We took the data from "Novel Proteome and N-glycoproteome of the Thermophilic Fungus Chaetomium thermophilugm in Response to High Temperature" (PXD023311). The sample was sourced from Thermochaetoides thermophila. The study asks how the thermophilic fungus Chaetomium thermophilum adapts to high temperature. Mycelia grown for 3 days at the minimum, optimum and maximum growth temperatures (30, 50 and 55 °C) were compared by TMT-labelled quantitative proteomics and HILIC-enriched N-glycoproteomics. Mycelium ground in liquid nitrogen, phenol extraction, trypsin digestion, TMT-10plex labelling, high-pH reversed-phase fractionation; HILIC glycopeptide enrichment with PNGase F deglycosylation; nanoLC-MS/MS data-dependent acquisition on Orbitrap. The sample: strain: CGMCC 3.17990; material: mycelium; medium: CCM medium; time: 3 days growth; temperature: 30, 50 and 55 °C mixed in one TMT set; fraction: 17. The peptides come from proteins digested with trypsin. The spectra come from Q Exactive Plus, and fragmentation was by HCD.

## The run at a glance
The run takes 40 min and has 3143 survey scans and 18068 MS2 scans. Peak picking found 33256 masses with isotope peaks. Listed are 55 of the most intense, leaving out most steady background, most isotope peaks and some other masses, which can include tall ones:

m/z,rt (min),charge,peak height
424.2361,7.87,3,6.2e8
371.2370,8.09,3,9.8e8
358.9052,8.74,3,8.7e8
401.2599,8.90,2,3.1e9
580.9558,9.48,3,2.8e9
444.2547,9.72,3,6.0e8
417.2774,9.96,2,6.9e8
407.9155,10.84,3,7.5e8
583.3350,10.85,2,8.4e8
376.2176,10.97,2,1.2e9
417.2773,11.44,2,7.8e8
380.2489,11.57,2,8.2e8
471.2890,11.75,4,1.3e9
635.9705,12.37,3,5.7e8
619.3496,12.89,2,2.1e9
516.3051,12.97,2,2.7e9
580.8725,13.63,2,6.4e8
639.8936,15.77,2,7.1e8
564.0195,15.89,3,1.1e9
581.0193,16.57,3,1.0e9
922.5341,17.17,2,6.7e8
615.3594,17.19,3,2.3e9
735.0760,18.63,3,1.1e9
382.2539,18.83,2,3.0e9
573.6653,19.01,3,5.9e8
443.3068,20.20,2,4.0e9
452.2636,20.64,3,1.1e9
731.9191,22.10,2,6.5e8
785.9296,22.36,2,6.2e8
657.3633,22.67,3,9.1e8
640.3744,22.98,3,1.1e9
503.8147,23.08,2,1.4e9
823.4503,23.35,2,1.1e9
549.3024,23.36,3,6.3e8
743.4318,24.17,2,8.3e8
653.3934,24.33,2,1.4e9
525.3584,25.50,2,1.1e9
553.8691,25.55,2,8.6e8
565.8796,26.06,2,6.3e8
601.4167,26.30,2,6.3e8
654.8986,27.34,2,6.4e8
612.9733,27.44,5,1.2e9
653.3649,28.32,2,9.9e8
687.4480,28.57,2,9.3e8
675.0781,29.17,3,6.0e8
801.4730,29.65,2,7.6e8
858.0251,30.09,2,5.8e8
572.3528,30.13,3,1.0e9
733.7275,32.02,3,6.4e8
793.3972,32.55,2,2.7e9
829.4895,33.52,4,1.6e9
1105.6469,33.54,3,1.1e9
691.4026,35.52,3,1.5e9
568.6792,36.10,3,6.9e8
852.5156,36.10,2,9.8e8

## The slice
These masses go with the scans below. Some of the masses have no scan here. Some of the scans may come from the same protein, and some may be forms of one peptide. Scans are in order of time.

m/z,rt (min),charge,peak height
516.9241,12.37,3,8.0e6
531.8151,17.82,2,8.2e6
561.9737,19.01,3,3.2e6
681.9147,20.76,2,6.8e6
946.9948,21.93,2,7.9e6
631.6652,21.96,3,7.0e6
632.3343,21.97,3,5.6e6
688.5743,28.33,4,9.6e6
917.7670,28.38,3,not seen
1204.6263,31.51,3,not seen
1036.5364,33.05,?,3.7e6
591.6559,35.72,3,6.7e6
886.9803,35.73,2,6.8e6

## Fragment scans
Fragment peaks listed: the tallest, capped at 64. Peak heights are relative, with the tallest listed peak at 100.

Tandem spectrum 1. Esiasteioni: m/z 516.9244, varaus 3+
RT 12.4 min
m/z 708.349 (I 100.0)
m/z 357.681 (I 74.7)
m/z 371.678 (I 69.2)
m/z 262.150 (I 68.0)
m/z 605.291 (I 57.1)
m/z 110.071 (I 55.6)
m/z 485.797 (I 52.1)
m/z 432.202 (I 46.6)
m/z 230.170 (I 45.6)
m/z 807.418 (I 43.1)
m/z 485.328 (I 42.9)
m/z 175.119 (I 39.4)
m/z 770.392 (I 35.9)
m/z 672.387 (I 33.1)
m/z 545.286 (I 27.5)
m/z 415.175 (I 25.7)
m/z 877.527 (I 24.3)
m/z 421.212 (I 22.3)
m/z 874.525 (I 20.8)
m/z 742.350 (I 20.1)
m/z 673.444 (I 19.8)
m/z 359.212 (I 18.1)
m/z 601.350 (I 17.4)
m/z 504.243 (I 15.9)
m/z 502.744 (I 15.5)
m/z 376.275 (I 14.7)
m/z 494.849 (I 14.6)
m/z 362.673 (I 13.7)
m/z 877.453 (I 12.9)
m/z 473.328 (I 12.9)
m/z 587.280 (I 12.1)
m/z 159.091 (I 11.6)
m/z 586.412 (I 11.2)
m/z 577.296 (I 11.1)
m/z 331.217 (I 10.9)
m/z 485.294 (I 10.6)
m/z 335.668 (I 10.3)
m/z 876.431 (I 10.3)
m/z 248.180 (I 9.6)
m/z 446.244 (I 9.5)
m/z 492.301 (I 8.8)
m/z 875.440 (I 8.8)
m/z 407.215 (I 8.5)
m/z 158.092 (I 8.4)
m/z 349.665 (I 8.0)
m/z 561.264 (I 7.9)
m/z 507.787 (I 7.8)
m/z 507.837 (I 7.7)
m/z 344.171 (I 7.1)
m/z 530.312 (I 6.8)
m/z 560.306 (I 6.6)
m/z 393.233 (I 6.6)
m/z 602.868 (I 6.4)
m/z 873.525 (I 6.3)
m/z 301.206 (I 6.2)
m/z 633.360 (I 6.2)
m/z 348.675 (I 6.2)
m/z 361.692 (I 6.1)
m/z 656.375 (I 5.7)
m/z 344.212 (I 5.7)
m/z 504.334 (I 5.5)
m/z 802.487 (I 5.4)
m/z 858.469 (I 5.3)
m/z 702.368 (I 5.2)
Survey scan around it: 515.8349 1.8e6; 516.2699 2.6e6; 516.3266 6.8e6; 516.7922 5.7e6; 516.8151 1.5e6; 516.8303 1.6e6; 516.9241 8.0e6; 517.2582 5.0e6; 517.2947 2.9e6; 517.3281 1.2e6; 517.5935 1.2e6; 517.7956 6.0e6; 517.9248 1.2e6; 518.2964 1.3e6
Best candidate: (tmt)-NC(cam)THVYIPC(cam)R (confidence 0.99)
Source protein: 1,4-alpha-glucan-branching enzyme (CTHT_0006230, G0RYC8, Chaetomium thermophilum)
Peaks accounted for: 110.071: Imm-H, 158.092: y1-NH3, 175.119: y1, 230.170: tag ion, 344.212: b1, 362.673: b4-H2O^2, 371.678: b4^2, 415.175: y3-NH3, 421.212: b5^2, 432.202: y3, 502.744: b6^2, 504.243: b2, 545.286: y4, 577.296: a3, 587.280: b3-H2O, 605.291: b3, 708.349: y5, 742.350: b4, 807.418: y6

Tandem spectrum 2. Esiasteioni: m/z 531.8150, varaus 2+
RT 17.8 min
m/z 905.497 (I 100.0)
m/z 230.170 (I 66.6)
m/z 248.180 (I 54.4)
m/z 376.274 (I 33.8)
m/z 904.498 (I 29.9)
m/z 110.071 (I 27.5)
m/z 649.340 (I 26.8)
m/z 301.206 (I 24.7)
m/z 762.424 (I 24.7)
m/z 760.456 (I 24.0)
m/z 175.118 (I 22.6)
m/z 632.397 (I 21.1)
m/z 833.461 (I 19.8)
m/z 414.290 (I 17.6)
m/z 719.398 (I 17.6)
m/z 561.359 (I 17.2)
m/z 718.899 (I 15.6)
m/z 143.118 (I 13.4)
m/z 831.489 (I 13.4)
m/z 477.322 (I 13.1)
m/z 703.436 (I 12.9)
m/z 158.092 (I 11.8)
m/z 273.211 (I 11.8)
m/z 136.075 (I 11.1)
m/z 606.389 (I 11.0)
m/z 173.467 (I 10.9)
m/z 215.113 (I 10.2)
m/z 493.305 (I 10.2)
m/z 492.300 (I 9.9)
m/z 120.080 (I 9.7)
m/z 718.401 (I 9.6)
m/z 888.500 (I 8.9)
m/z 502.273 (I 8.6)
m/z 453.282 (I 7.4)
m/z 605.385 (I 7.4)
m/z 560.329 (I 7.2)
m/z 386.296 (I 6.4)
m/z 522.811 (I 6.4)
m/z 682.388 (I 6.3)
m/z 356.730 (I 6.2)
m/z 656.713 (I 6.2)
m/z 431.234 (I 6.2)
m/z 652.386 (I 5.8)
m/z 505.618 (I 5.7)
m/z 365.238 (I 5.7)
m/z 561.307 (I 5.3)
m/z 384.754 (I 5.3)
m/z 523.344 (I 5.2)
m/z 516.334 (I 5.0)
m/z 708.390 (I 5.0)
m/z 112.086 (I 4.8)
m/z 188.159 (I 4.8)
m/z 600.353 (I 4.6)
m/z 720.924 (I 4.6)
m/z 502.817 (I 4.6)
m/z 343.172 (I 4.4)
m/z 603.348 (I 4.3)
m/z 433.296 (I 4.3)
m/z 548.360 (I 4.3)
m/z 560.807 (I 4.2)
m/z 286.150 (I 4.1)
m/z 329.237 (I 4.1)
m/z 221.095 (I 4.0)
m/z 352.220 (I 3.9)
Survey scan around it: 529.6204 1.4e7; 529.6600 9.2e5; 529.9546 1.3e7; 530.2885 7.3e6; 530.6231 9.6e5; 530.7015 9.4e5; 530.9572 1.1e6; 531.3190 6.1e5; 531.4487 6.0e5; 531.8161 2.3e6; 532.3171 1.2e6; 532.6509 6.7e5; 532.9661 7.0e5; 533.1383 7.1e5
Best candidate: (tmt)-AIFAAGAGR (confidence 0.99)
Source protein: ATP phosphoribosyltransferase (CTHT_0031930, G0S4W7, Chaetomium thermophilum)
Peaks accounted for: 112.086: Imm-R-NH3, 120.080: Imm-F, 158.092: y1-NH3, 175.118: y1, 215.113: y2-NH3, 230.170: tag ion, 273.211: a1, 286.150: y3-NH3, 301.206: b1, 343.172: y4-NH3, 386.296: a2, 414.290: b2, 431.234: y5, 502.273: y6, 522.811: precursor-H2O^2, 561.359: b3, 632.397: b4, 649.340: y7, 703.436: b5, 760.456: b6, 762.424: y8, 831.489: b7

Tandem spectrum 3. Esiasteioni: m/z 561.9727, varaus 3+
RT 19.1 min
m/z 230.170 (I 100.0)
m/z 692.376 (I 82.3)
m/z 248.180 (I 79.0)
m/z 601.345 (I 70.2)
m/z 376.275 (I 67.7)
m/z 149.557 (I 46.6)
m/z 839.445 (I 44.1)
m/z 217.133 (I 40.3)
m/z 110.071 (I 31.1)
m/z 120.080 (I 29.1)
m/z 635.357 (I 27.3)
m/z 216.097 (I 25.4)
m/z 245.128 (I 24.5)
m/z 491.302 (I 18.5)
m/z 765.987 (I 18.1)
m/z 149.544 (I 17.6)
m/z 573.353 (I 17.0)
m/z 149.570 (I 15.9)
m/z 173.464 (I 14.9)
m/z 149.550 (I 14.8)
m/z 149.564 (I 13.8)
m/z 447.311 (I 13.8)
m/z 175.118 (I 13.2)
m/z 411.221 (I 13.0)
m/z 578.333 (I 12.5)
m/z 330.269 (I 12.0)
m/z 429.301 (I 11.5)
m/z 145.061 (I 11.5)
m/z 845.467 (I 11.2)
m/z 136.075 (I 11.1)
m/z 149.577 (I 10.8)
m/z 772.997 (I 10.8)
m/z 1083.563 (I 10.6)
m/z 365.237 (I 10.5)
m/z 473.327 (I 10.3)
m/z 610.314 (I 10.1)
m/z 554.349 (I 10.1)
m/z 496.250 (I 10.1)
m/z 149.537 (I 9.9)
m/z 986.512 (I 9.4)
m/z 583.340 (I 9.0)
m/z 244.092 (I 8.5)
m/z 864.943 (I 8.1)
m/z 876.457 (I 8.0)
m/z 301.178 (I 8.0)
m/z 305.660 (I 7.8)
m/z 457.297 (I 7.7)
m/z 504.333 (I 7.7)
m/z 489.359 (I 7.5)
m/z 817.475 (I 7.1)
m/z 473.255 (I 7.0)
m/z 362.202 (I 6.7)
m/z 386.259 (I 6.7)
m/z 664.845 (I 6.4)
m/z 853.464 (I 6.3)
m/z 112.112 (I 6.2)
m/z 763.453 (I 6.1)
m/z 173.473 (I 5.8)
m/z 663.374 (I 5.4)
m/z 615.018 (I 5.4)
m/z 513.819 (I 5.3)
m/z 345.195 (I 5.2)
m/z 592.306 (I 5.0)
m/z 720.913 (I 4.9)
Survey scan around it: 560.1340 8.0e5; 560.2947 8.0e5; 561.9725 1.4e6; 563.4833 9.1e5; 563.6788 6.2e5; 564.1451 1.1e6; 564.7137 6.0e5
Best candidate: unknown

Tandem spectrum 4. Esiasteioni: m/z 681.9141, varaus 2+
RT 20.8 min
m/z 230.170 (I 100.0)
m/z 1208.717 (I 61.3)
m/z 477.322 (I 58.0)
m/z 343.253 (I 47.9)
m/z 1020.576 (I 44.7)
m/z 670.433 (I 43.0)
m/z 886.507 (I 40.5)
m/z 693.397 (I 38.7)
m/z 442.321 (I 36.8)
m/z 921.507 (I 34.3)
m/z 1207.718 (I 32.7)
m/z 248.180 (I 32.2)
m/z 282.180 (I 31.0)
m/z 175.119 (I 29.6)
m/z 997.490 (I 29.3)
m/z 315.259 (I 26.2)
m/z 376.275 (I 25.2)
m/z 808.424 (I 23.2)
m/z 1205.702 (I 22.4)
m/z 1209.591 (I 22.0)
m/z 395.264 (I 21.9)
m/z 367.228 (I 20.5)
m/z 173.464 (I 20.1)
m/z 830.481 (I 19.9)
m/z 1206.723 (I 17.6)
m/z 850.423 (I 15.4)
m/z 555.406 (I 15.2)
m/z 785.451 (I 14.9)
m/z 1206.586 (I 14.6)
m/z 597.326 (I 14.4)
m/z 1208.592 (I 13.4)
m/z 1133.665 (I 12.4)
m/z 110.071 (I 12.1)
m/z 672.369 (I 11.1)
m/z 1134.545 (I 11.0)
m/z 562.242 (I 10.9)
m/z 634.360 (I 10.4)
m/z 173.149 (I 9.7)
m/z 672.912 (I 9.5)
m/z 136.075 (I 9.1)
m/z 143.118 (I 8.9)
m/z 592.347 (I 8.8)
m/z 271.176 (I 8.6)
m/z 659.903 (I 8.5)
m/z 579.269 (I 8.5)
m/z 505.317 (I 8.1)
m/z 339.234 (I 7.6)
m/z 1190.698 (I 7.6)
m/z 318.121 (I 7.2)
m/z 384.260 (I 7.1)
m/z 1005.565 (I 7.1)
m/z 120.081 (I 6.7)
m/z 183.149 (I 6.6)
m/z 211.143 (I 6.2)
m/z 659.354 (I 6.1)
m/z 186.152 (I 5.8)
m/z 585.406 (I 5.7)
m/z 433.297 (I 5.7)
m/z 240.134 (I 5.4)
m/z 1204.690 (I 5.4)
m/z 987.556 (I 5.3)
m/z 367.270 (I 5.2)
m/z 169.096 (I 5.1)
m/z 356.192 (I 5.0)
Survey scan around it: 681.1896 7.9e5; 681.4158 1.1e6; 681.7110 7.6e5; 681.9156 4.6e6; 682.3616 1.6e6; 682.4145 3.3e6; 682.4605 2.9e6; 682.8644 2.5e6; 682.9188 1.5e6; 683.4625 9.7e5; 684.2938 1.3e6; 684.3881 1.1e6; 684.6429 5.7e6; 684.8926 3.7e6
Best candidate: (tmt)-IVLDTDTK(tmt) (confidence 0.99)
Source protein: 1,4-alpha-glucan-branching enzyme (CTHT_0006230, G0RYC8, Chaetomium thermophilum)
Peaks accounted for: 230.170: tag ion, 315.259: a1, 343.253: b1, 376.275: y1, 442.321: b2, 477.322: y2, 555.406: b3, 592.347: y3, 670.433: b4, 672.912: precursor-H2O^2, 693.397: y4, 808.424: y5, 886.507: b6, 921.507: y6, 987.556: b7, 1020.576: y7
Looks chimeric with: (tmt)-HFGTLPFC(cam)R, 2+, precursor 682.36. Ions: 175.119: y1, 579.269: y4, 672.369: b4, 785.451: b5, 850.423: y7, 997.490: y8

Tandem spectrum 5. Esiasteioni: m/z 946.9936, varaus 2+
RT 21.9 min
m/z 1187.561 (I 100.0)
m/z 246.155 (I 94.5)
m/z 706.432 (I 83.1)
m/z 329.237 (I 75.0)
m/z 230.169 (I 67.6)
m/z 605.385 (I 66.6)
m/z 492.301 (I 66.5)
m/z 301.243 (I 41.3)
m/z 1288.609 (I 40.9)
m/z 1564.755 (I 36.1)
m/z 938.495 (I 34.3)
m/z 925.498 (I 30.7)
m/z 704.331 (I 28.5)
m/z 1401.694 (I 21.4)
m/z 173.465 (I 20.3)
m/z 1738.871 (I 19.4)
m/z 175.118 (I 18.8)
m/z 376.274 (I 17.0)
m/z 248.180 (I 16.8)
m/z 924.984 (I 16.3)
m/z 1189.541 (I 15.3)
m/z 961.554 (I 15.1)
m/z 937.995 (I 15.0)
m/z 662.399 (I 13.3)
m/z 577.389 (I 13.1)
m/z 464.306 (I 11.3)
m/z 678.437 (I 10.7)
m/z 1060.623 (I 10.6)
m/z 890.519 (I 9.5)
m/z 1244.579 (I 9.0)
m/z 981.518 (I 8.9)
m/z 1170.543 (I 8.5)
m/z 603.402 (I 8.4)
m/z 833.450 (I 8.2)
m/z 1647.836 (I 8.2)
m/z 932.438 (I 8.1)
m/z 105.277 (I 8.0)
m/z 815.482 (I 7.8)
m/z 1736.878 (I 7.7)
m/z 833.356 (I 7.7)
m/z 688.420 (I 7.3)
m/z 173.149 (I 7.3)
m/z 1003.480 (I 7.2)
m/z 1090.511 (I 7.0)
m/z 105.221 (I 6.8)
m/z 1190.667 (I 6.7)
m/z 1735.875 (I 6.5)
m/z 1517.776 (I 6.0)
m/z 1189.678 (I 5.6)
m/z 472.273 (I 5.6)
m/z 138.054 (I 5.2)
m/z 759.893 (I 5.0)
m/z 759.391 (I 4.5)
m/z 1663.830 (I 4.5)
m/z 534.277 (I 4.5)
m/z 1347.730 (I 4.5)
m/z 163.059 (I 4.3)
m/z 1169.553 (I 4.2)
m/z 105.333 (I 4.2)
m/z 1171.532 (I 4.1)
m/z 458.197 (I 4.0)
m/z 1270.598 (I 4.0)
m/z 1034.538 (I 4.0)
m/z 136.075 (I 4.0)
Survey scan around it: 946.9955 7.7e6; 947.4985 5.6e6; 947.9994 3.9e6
Best candidate: (tmt)-VYLTPSAVEGTANDAR (confidence 0.99)
Source protein: AB hydrolase-1 domain-containing protein (CTHT_0007740, G0RYS6, Chaetomium thermophilum)
Peaks accounted for: 136.075: Imm-Y, 175.118: y1, 230.169: tag ion, 246.155: y2, 301.243: a1, 329.237: b1, 458.197: y4-NH3, 464.306: a2, 492.301: b2, 577.389: a3, 605.385: b3, 678.437: a4, 688.420: b4-H2O, 704.331: y7, 706.432: b4, 890.519: b6, 932.438: y9, 937.995: precursor-H2O^2, 961.554: b7, 1003.480: y10, 1060.623: b8, 1090.511: y11, 1169.553: y12-H2O, 1170.543: y12-NH3, 1187.561: y12, 1270.598: y13-H2O, 1288.609: y13, 1347.730: b11, 1401.694: y14, 1564.755: y15, 1647.836: b14

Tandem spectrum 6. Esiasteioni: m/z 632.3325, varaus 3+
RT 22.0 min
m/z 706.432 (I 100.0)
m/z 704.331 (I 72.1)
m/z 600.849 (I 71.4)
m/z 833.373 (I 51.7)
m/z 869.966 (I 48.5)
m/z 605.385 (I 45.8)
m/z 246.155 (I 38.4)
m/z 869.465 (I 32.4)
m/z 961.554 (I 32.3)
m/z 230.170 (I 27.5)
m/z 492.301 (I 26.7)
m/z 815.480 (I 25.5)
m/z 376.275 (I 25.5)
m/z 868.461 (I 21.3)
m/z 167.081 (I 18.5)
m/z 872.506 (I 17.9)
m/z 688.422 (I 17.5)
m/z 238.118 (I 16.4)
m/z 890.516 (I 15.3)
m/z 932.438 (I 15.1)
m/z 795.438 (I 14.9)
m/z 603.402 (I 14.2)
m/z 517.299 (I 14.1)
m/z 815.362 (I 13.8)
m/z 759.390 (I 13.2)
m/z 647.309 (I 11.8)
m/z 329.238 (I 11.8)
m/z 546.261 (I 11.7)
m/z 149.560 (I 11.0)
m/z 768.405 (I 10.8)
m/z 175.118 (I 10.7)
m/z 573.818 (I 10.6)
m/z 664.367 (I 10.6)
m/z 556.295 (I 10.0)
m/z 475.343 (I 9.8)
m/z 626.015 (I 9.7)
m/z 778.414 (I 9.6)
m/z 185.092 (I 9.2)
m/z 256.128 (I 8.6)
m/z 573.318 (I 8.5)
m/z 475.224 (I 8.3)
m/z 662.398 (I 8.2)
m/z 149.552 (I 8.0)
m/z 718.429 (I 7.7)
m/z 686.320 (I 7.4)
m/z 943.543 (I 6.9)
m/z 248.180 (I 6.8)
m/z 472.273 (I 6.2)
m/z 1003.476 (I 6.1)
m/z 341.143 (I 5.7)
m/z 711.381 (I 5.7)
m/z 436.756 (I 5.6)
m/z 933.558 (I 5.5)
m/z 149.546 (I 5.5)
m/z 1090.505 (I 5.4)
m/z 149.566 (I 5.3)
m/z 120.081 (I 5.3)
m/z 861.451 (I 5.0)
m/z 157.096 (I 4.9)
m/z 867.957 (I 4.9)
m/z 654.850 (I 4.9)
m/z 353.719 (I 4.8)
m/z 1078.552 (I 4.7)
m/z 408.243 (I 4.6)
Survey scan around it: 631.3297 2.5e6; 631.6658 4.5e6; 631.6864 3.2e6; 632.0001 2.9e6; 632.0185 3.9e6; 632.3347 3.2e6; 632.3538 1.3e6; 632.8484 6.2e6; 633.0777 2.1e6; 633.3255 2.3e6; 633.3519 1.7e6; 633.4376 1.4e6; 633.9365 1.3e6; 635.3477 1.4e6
Best candidate: (tmt)-VYLTPSAVEGTANDAR with an M+2 precursor (confidence 0.90)
Source protein: AB hydrolase-1 domain-containing protein (CTHT_0007740, G0RYS6, Chaetomium thermophilum)
Peaks accounted for: 157.096: int(PS-CO), 167.081: int(PS-H2O), 175.118: y1, 185.092: int(PS), 230.170: tag ion, 238.118: y4^2, 246.155: y2, 256.128: int(PSA), 329.238: b1, 475.224: y4, 492.301: b2, 546.261: y5, 605.385: b3, 647.309: y6, 686.320: y7-H2O, 688.422: b4-H2O, 704.331: y7, 706.432: b4, 815.362: y8-H2O, 833.373: y8, 872.506: b6-H2O, 890.516: b6, 932.438: y9, 933.558: a7, 943.543: b7-H2O, 961.554: b7, 1003.476: y10, 1090.505: y11

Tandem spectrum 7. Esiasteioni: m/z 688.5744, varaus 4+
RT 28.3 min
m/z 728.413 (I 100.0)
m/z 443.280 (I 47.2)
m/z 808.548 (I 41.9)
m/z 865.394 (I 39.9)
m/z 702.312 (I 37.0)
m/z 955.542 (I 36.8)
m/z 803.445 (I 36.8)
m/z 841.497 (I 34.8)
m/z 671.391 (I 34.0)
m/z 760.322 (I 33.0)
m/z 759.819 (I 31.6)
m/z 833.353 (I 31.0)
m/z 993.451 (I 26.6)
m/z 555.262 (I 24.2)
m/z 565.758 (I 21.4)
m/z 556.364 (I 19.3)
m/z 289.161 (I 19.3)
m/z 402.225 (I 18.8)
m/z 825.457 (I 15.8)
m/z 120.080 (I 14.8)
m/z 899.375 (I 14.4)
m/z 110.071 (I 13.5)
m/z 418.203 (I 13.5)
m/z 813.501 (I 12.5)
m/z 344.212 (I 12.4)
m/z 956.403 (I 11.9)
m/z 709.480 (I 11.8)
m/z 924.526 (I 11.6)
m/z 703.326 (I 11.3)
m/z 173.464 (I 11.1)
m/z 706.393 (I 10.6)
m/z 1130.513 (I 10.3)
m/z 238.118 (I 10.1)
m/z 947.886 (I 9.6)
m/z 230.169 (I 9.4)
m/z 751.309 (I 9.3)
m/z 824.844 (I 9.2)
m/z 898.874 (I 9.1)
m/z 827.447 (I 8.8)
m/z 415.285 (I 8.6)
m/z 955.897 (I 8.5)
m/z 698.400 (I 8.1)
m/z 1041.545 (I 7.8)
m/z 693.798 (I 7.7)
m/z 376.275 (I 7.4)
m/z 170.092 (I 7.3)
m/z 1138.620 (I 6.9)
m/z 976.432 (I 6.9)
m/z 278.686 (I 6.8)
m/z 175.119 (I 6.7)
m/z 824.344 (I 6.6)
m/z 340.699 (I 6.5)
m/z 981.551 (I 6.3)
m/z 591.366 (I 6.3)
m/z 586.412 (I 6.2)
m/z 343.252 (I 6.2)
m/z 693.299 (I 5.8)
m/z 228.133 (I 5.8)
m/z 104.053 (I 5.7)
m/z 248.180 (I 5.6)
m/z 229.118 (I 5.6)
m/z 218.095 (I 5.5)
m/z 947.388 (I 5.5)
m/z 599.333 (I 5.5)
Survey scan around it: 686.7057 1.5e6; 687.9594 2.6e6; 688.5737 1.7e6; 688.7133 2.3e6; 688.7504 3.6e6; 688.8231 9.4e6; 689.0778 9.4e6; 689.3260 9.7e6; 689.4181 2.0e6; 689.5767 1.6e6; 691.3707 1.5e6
Best candidate: (tmt)-NVLDGLNMFDGTDHQYFHEGGR (confidence 0.99)
Source protein: 1,4-alpha-glucan-branching enzyme (CTHT_0006230, G0RYC8, Chaetomium thermophilum)
Peaks accounted for: 104.053: Imm-M, 110.071: Imm-H, 120.080: Imm-F, 175.119: y1, 228.133: int(LN), 229.118: int(LD), 230.169: tag ion, 289.161: y3, 344.212: b1, 415.285: a2, 418.203: y4, 443.280: b2, 555.262: y5, 556.364: b3, 565.758: y9^2, 671.391: b4, 693.299: y12-H2O^2, 693.798: y12-NH3^2, 702.312: y12^2, 728.413: b5, 751.309: y13-NH3^2, 759.819: y13^2, 760.322: y13^2 isotope, 813.501: a6, 824.344: y14-H2O^2, 824.844: y14-NH3^2, 833.353: y14^2, 841.497: b6, 865.394: y7, 898.874: y15^2, 899.375: y15^2 isotope, 947.388: y16-NH3^2, 947.886: y16-NH3^2 isotope, 955.542: b7, 955.897: y16^2, 956.403: y16^2 isotope, 976.432: y8-NH3, 993.451: y8, 1130.513: y9

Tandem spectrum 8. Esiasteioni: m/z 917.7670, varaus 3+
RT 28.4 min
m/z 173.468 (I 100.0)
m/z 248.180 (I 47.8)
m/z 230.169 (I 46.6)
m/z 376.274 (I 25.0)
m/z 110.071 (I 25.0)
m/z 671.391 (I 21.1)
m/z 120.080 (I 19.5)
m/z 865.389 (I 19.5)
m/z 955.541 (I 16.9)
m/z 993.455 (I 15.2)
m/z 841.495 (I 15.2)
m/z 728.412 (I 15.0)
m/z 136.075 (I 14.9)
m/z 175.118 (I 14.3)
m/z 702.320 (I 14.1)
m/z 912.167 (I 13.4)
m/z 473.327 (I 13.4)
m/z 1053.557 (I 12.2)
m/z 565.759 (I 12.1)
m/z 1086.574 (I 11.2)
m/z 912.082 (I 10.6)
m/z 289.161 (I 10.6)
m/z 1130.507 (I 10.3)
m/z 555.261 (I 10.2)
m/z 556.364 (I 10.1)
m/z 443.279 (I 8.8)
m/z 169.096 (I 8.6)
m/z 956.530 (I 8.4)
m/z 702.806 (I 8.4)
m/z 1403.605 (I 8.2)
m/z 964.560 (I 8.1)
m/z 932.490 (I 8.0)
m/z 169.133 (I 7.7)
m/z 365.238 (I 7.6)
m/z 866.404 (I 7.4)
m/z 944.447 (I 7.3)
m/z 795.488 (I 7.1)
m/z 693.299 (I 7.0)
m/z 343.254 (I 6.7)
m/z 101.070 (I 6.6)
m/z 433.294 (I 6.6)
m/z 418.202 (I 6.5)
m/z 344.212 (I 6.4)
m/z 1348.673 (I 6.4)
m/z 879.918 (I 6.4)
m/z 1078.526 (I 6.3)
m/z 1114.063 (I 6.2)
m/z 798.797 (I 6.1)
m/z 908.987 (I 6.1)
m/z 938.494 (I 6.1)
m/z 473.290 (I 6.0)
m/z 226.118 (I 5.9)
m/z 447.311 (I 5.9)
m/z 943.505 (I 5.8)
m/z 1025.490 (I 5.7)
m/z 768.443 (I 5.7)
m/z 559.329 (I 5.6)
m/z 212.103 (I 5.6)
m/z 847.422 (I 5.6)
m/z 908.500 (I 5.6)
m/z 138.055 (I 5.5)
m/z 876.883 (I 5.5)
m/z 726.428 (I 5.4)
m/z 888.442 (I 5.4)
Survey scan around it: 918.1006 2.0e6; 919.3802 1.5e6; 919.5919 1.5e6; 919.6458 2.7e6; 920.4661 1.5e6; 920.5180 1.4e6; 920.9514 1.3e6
Same neutral mass as scan 7, at another charge and at about the same time. The peaks in common include scan 7's y1, y3, y4, y5, y7, y8, y9 and y9^2.
Best candidate: (tmt)-NVLDGLNMFDGTDHQYFHEGGR (confidence 0.90)
Source protein: 1,4-alpha-glucan-branching enzyme (CTHT_0006230, G0RYC8, Chaetomium thermophilum)
Peaks accounted for: 101.070: Imm-Q, 110.071: Imm-H, 120.080: Imm-F, 136.075: Imm-Y, 175.118: y1, 230.169: tag ion, 289.161: y3, 344.212: b1, 418.202: y4, 443.279: b2, 555.261: y5, 556.364: b3, 565.759: y9^2, 671.391: b4, 693.299: y12-H2O^2, 728.412: b5, 841.495: b6, 865.389: y7, 879.918: b14^2, 912.082: precursor-NH3^3, 955.541: b7, 993.455: y8, 1086.574: b8, 1130.507: y9, 1348.673: b10, 1403.605: y12

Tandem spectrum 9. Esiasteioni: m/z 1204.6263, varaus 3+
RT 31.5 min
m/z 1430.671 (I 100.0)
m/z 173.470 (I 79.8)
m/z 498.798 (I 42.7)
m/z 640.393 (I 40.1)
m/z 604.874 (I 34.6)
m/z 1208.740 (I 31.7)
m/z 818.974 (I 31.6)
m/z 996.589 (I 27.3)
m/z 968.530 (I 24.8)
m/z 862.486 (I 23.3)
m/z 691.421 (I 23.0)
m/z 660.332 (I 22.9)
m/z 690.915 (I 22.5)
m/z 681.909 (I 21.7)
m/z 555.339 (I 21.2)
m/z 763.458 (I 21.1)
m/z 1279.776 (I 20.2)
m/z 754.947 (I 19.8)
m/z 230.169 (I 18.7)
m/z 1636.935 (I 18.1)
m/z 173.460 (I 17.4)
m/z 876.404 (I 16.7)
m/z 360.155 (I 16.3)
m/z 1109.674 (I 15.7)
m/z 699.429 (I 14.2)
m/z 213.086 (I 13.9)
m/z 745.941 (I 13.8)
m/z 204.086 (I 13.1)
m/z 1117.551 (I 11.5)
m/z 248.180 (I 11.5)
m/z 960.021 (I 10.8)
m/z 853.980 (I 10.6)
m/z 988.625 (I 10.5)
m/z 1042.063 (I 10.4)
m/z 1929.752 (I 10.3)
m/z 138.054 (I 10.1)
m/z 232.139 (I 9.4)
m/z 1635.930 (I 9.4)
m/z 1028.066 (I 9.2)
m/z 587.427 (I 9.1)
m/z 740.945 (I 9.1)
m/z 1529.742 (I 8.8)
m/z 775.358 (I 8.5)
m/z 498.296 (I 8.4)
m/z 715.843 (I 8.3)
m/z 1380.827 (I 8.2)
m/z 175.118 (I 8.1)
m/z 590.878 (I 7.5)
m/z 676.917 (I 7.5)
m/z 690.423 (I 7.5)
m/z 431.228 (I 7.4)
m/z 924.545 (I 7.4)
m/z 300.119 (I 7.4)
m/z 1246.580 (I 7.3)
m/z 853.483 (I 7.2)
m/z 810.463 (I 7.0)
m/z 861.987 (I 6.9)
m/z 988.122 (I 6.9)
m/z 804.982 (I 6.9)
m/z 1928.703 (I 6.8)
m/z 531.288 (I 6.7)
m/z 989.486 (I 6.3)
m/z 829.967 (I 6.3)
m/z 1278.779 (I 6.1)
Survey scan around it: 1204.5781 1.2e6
Best candidate: (tmt)-K(tmt)FFDLVATQQSPDFVPSEQLTDEEAVGR (confidence 0.99)
Source protein: AB hydrolase-1 domain-containing protein (CTHT_0007740, G0RYS6, Chaetomium thermophilum)
Peaks accounted for: 175.118: y1, 213.086: int(PD), 230.169: tag ion, 232.139: y2, 300.119: int(SPD), 360.155: int(PDF), 431.228: int(FVPS), 498.798: b4^2, 531.288: y5, 555.339: b5^2, 587.427: b1, 604.874: b6^2, 640.393: b7^2, 660.332: y6, 681.909: b8-H2O^2, 690.915: b8^2, 691.421: b8^2 isotope, 715.843: y13^2, 745.941: b9-H2O^2, 754.947: b9^2, 775.358: y7, 810.463: b10-NH3^2, 818.974: b10^2, 853.483: b11-H2O^2, 853.980: b11-NH3^2, 862.486: b11^2, 876.404: y8, 960.021: b13-NH3^2, 968.530: b13^2, 989.486: y9, 996.589: b4, 1042.063: b14^2, 1109.674: b5, 1117.551: y10, 1208.740: b6, 1246.580: y11, 1279.776: b7, 1380.827: b8, 1430.671: y13, 1529.742: y14, 1636.935: b10

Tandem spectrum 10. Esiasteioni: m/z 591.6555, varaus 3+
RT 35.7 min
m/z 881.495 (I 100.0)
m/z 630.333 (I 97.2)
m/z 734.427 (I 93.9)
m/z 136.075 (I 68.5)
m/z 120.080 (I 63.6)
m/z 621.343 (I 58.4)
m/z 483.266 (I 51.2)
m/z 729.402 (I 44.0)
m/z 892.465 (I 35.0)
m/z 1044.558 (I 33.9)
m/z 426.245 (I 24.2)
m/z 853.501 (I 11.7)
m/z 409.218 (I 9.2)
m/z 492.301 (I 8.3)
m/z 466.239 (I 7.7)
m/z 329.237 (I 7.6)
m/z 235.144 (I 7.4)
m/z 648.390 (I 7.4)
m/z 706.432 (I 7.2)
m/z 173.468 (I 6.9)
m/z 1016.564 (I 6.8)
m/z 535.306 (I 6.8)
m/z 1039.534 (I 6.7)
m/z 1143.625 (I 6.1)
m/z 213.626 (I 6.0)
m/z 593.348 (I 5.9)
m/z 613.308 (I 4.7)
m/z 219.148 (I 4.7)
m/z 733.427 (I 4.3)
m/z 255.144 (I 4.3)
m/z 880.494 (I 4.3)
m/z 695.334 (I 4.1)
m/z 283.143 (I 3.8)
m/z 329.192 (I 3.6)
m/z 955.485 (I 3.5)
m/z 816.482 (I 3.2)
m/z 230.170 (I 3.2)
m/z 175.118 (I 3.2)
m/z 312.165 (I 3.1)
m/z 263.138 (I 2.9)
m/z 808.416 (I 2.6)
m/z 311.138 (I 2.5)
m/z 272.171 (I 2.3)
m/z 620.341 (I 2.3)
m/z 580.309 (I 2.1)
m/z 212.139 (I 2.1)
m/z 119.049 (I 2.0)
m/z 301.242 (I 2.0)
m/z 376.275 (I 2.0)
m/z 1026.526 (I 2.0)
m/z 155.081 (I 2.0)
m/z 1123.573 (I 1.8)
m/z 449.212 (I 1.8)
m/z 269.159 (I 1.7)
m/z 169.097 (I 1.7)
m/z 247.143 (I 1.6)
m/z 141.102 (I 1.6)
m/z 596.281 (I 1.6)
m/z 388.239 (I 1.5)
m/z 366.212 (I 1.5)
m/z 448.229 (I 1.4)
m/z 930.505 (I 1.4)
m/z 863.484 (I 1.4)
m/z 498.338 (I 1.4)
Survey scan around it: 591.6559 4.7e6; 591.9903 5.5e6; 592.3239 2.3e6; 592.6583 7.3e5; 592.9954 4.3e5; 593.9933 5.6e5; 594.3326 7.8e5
Best candidate: (tmt)-VYELFYVFGPGPR (confidence 0.99)
Source protein: AB hydrolase-1 domain-containing protein (CTHT_0007740, G0RYS6, Chaetomium thermophilum)
Peaks accounted for: 120.080: Imm-F, 136.075: Imm-Y, 155.081: int(GP), 175.118: y1, 213.626: y4^2, 219.148: int(VF-CO), 230.170: tag ion, 235.144: int(YV-CO), 247.143: int(VF), 255.144: y2-NH3, 263.138: int(YV), 272.171: y2, 283.143: int(FY-CO), 301.242: a1, 311.138: int(FY), 312.165: y3-NH3, 329.192: y3, 329.237: b1, 409.218: y4-NH3, 426.245: y4, 466.239: y5-NH3, 483.266: y5, 492.301: b2, 593.348: a3, 613.308: y6-NH3, 621.343: b3, 630.333: y6, 706.432: a4, 729.402: y7, 734.427: b4, 853.501: a5, 863.484: b5-H2O, 881.495: b5, 892.465: y8, 1016.564: a6, 1039.534: y9, 1044.558: b6, 1143.625: b7

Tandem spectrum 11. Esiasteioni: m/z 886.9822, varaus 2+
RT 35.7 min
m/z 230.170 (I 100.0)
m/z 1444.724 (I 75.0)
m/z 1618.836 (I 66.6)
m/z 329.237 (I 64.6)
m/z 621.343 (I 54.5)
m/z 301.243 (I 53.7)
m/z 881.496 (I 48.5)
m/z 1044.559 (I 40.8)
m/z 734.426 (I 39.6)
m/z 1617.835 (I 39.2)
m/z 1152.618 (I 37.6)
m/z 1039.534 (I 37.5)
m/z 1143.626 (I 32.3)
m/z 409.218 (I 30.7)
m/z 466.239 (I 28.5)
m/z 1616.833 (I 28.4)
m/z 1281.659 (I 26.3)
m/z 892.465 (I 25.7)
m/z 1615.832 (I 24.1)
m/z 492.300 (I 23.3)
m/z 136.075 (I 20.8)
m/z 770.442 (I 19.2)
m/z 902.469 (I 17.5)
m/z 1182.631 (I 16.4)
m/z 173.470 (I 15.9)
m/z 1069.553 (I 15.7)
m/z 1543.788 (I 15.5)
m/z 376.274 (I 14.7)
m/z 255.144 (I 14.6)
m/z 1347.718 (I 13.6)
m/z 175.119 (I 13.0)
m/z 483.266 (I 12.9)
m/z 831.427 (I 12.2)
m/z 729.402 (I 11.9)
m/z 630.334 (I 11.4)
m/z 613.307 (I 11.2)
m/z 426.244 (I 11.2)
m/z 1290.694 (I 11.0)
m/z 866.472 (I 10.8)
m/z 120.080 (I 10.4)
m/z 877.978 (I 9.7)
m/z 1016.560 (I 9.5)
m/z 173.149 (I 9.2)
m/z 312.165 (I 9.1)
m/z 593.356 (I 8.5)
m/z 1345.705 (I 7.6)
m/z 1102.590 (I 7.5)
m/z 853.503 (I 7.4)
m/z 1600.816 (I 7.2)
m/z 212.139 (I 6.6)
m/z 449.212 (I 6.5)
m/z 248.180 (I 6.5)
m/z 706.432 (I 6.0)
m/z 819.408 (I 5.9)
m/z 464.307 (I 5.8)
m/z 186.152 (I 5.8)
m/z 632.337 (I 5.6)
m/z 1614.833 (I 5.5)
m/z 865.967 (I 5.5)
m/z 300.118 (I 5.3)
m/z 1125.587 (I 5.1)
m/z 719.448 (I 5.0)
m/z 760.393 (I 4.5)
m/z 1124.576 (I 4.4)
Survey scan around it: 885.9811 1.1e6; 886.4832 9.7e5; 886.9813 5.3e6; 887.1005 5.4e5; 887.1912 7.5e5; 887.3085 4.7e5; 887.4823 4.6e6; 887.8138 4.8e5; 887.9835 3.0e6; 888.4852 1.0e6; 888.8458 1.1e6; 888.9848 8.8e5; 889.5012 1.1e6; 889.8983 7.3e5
Same neutral mass as scan 10, at another charge and at about the same time. The peaks in common include that scan's b7, y1, y4, y5, y6, y7, y8 and y9.
Best candidate: (tmt)-VYELFYVFGPGPR (confidence 0.99)
Source protein: AB hydrolase-1 domain-containing protein (CTHT_0007740, G0RYS6, Chaetomium thermophilum)
Peaks accounted for: 120.080: Imm-F, 136.075: Imm-Y, 175.119: y1, 230.170: tag ion, 255.144: y2-NH3, 301.243: a1, 312.165: y3-NH3, 329.237: b1, 409.218: y4-NH3, 426.244: y4, 464.307: a2, 466.239: y5-NH3, 483.266: y5, 492.300: b2, 613.307: y6-NH3, 621.343: b3, 630.334: y6, 706.432: a4, 729.402: y7, 734.426: b4, 853.503: a5, 877.978: precursor-H2O^2, 881.496: b5, 892.465: y8, 1016.560: a6, 1039.534: y9, 1044.559: b6, 1143.626: b7, 1152.618: y10, 1281.659: y11, 1290.694: b8, 1347.718: b9, 1444.724: y12

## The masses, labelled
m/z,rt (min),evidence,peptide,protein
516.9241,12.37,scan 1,(tmt)-NC(cam)THVYIPC(cam)R,"1,4-alpha-glucan-branching enzyme (G0RYC8)"
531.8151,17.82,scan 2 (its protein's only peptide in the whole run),(tmt)-AIFAAGAGR,ATP phosphoribosyltransferase (G0S4W7) (rests on one peptide)
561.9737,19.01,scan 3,unknown,-
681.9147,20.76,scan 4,(tmt)-IVLDTDTK(tmt),"1,4-alpha-glucan-branching enzyme (G0RYC8)"
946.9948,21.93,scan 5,(tmt)-VYLTPSAVEGTANDAR,AB hydrolase-1 domain-containing protein (G0RYS6)
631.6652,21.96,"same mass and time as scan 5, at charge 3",(tmt)-VYLTPSAVEGTANDAR,AB hydrolase-1 domain-containing protein (G0RYS6)
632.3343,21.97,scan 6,(tmt)-VYLTPSAVEGTANDAR with an M+2 precursor,AB hydrolase-1 domain-containing protein (G0RYS6)
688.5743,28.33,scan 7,(tmt)-NVLDGLNMFDGTDHQYFHEGGR,"1,4-alpha-glucan-branching enzyme (G0RYC8)"
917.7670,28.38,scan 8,(tmt)-NVLDGLNMFDGTDHQYFHEGGR,"1,4-alpha-glucan-branching enzyme (G0RYC8)"
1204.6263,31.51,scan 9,(tmt)-K(tmt)FFDLVATQQSPDFVPSEQLTDEEAVGR,AB hydrolase-1 domain-containing protein (G0RYS6)
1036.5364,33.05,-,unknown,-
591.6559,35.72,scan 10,(tmt)-VYELFYVFGPGPR,AB hydrolase-1 domain-containing protein (G0RYS6)
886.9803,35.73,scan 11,(tmt)-VYELFYVFGPGPR,AB hydrolase-1 domain-containing protein (G0RYS6)

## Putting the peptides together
- Scans 1, 4, 7 and 8: 3 peptides of 1,4-alpha-glucan-branching enzyme (CTHT_0006230, G0RYC8, Chaetomium thermophilum). These scans cover residues 305-326, 658-665 and 691-700 of its 716 residues.
- Scans 5, 6, 9, 10 and 11: 3 peptides of AB hydrolase-1 domain-containing protein (CTHT_0007740, G0RYS6, Chaetomium thermophilum). These scans cover residues 99-126, 169-184 and 226-238 of its 542 residues.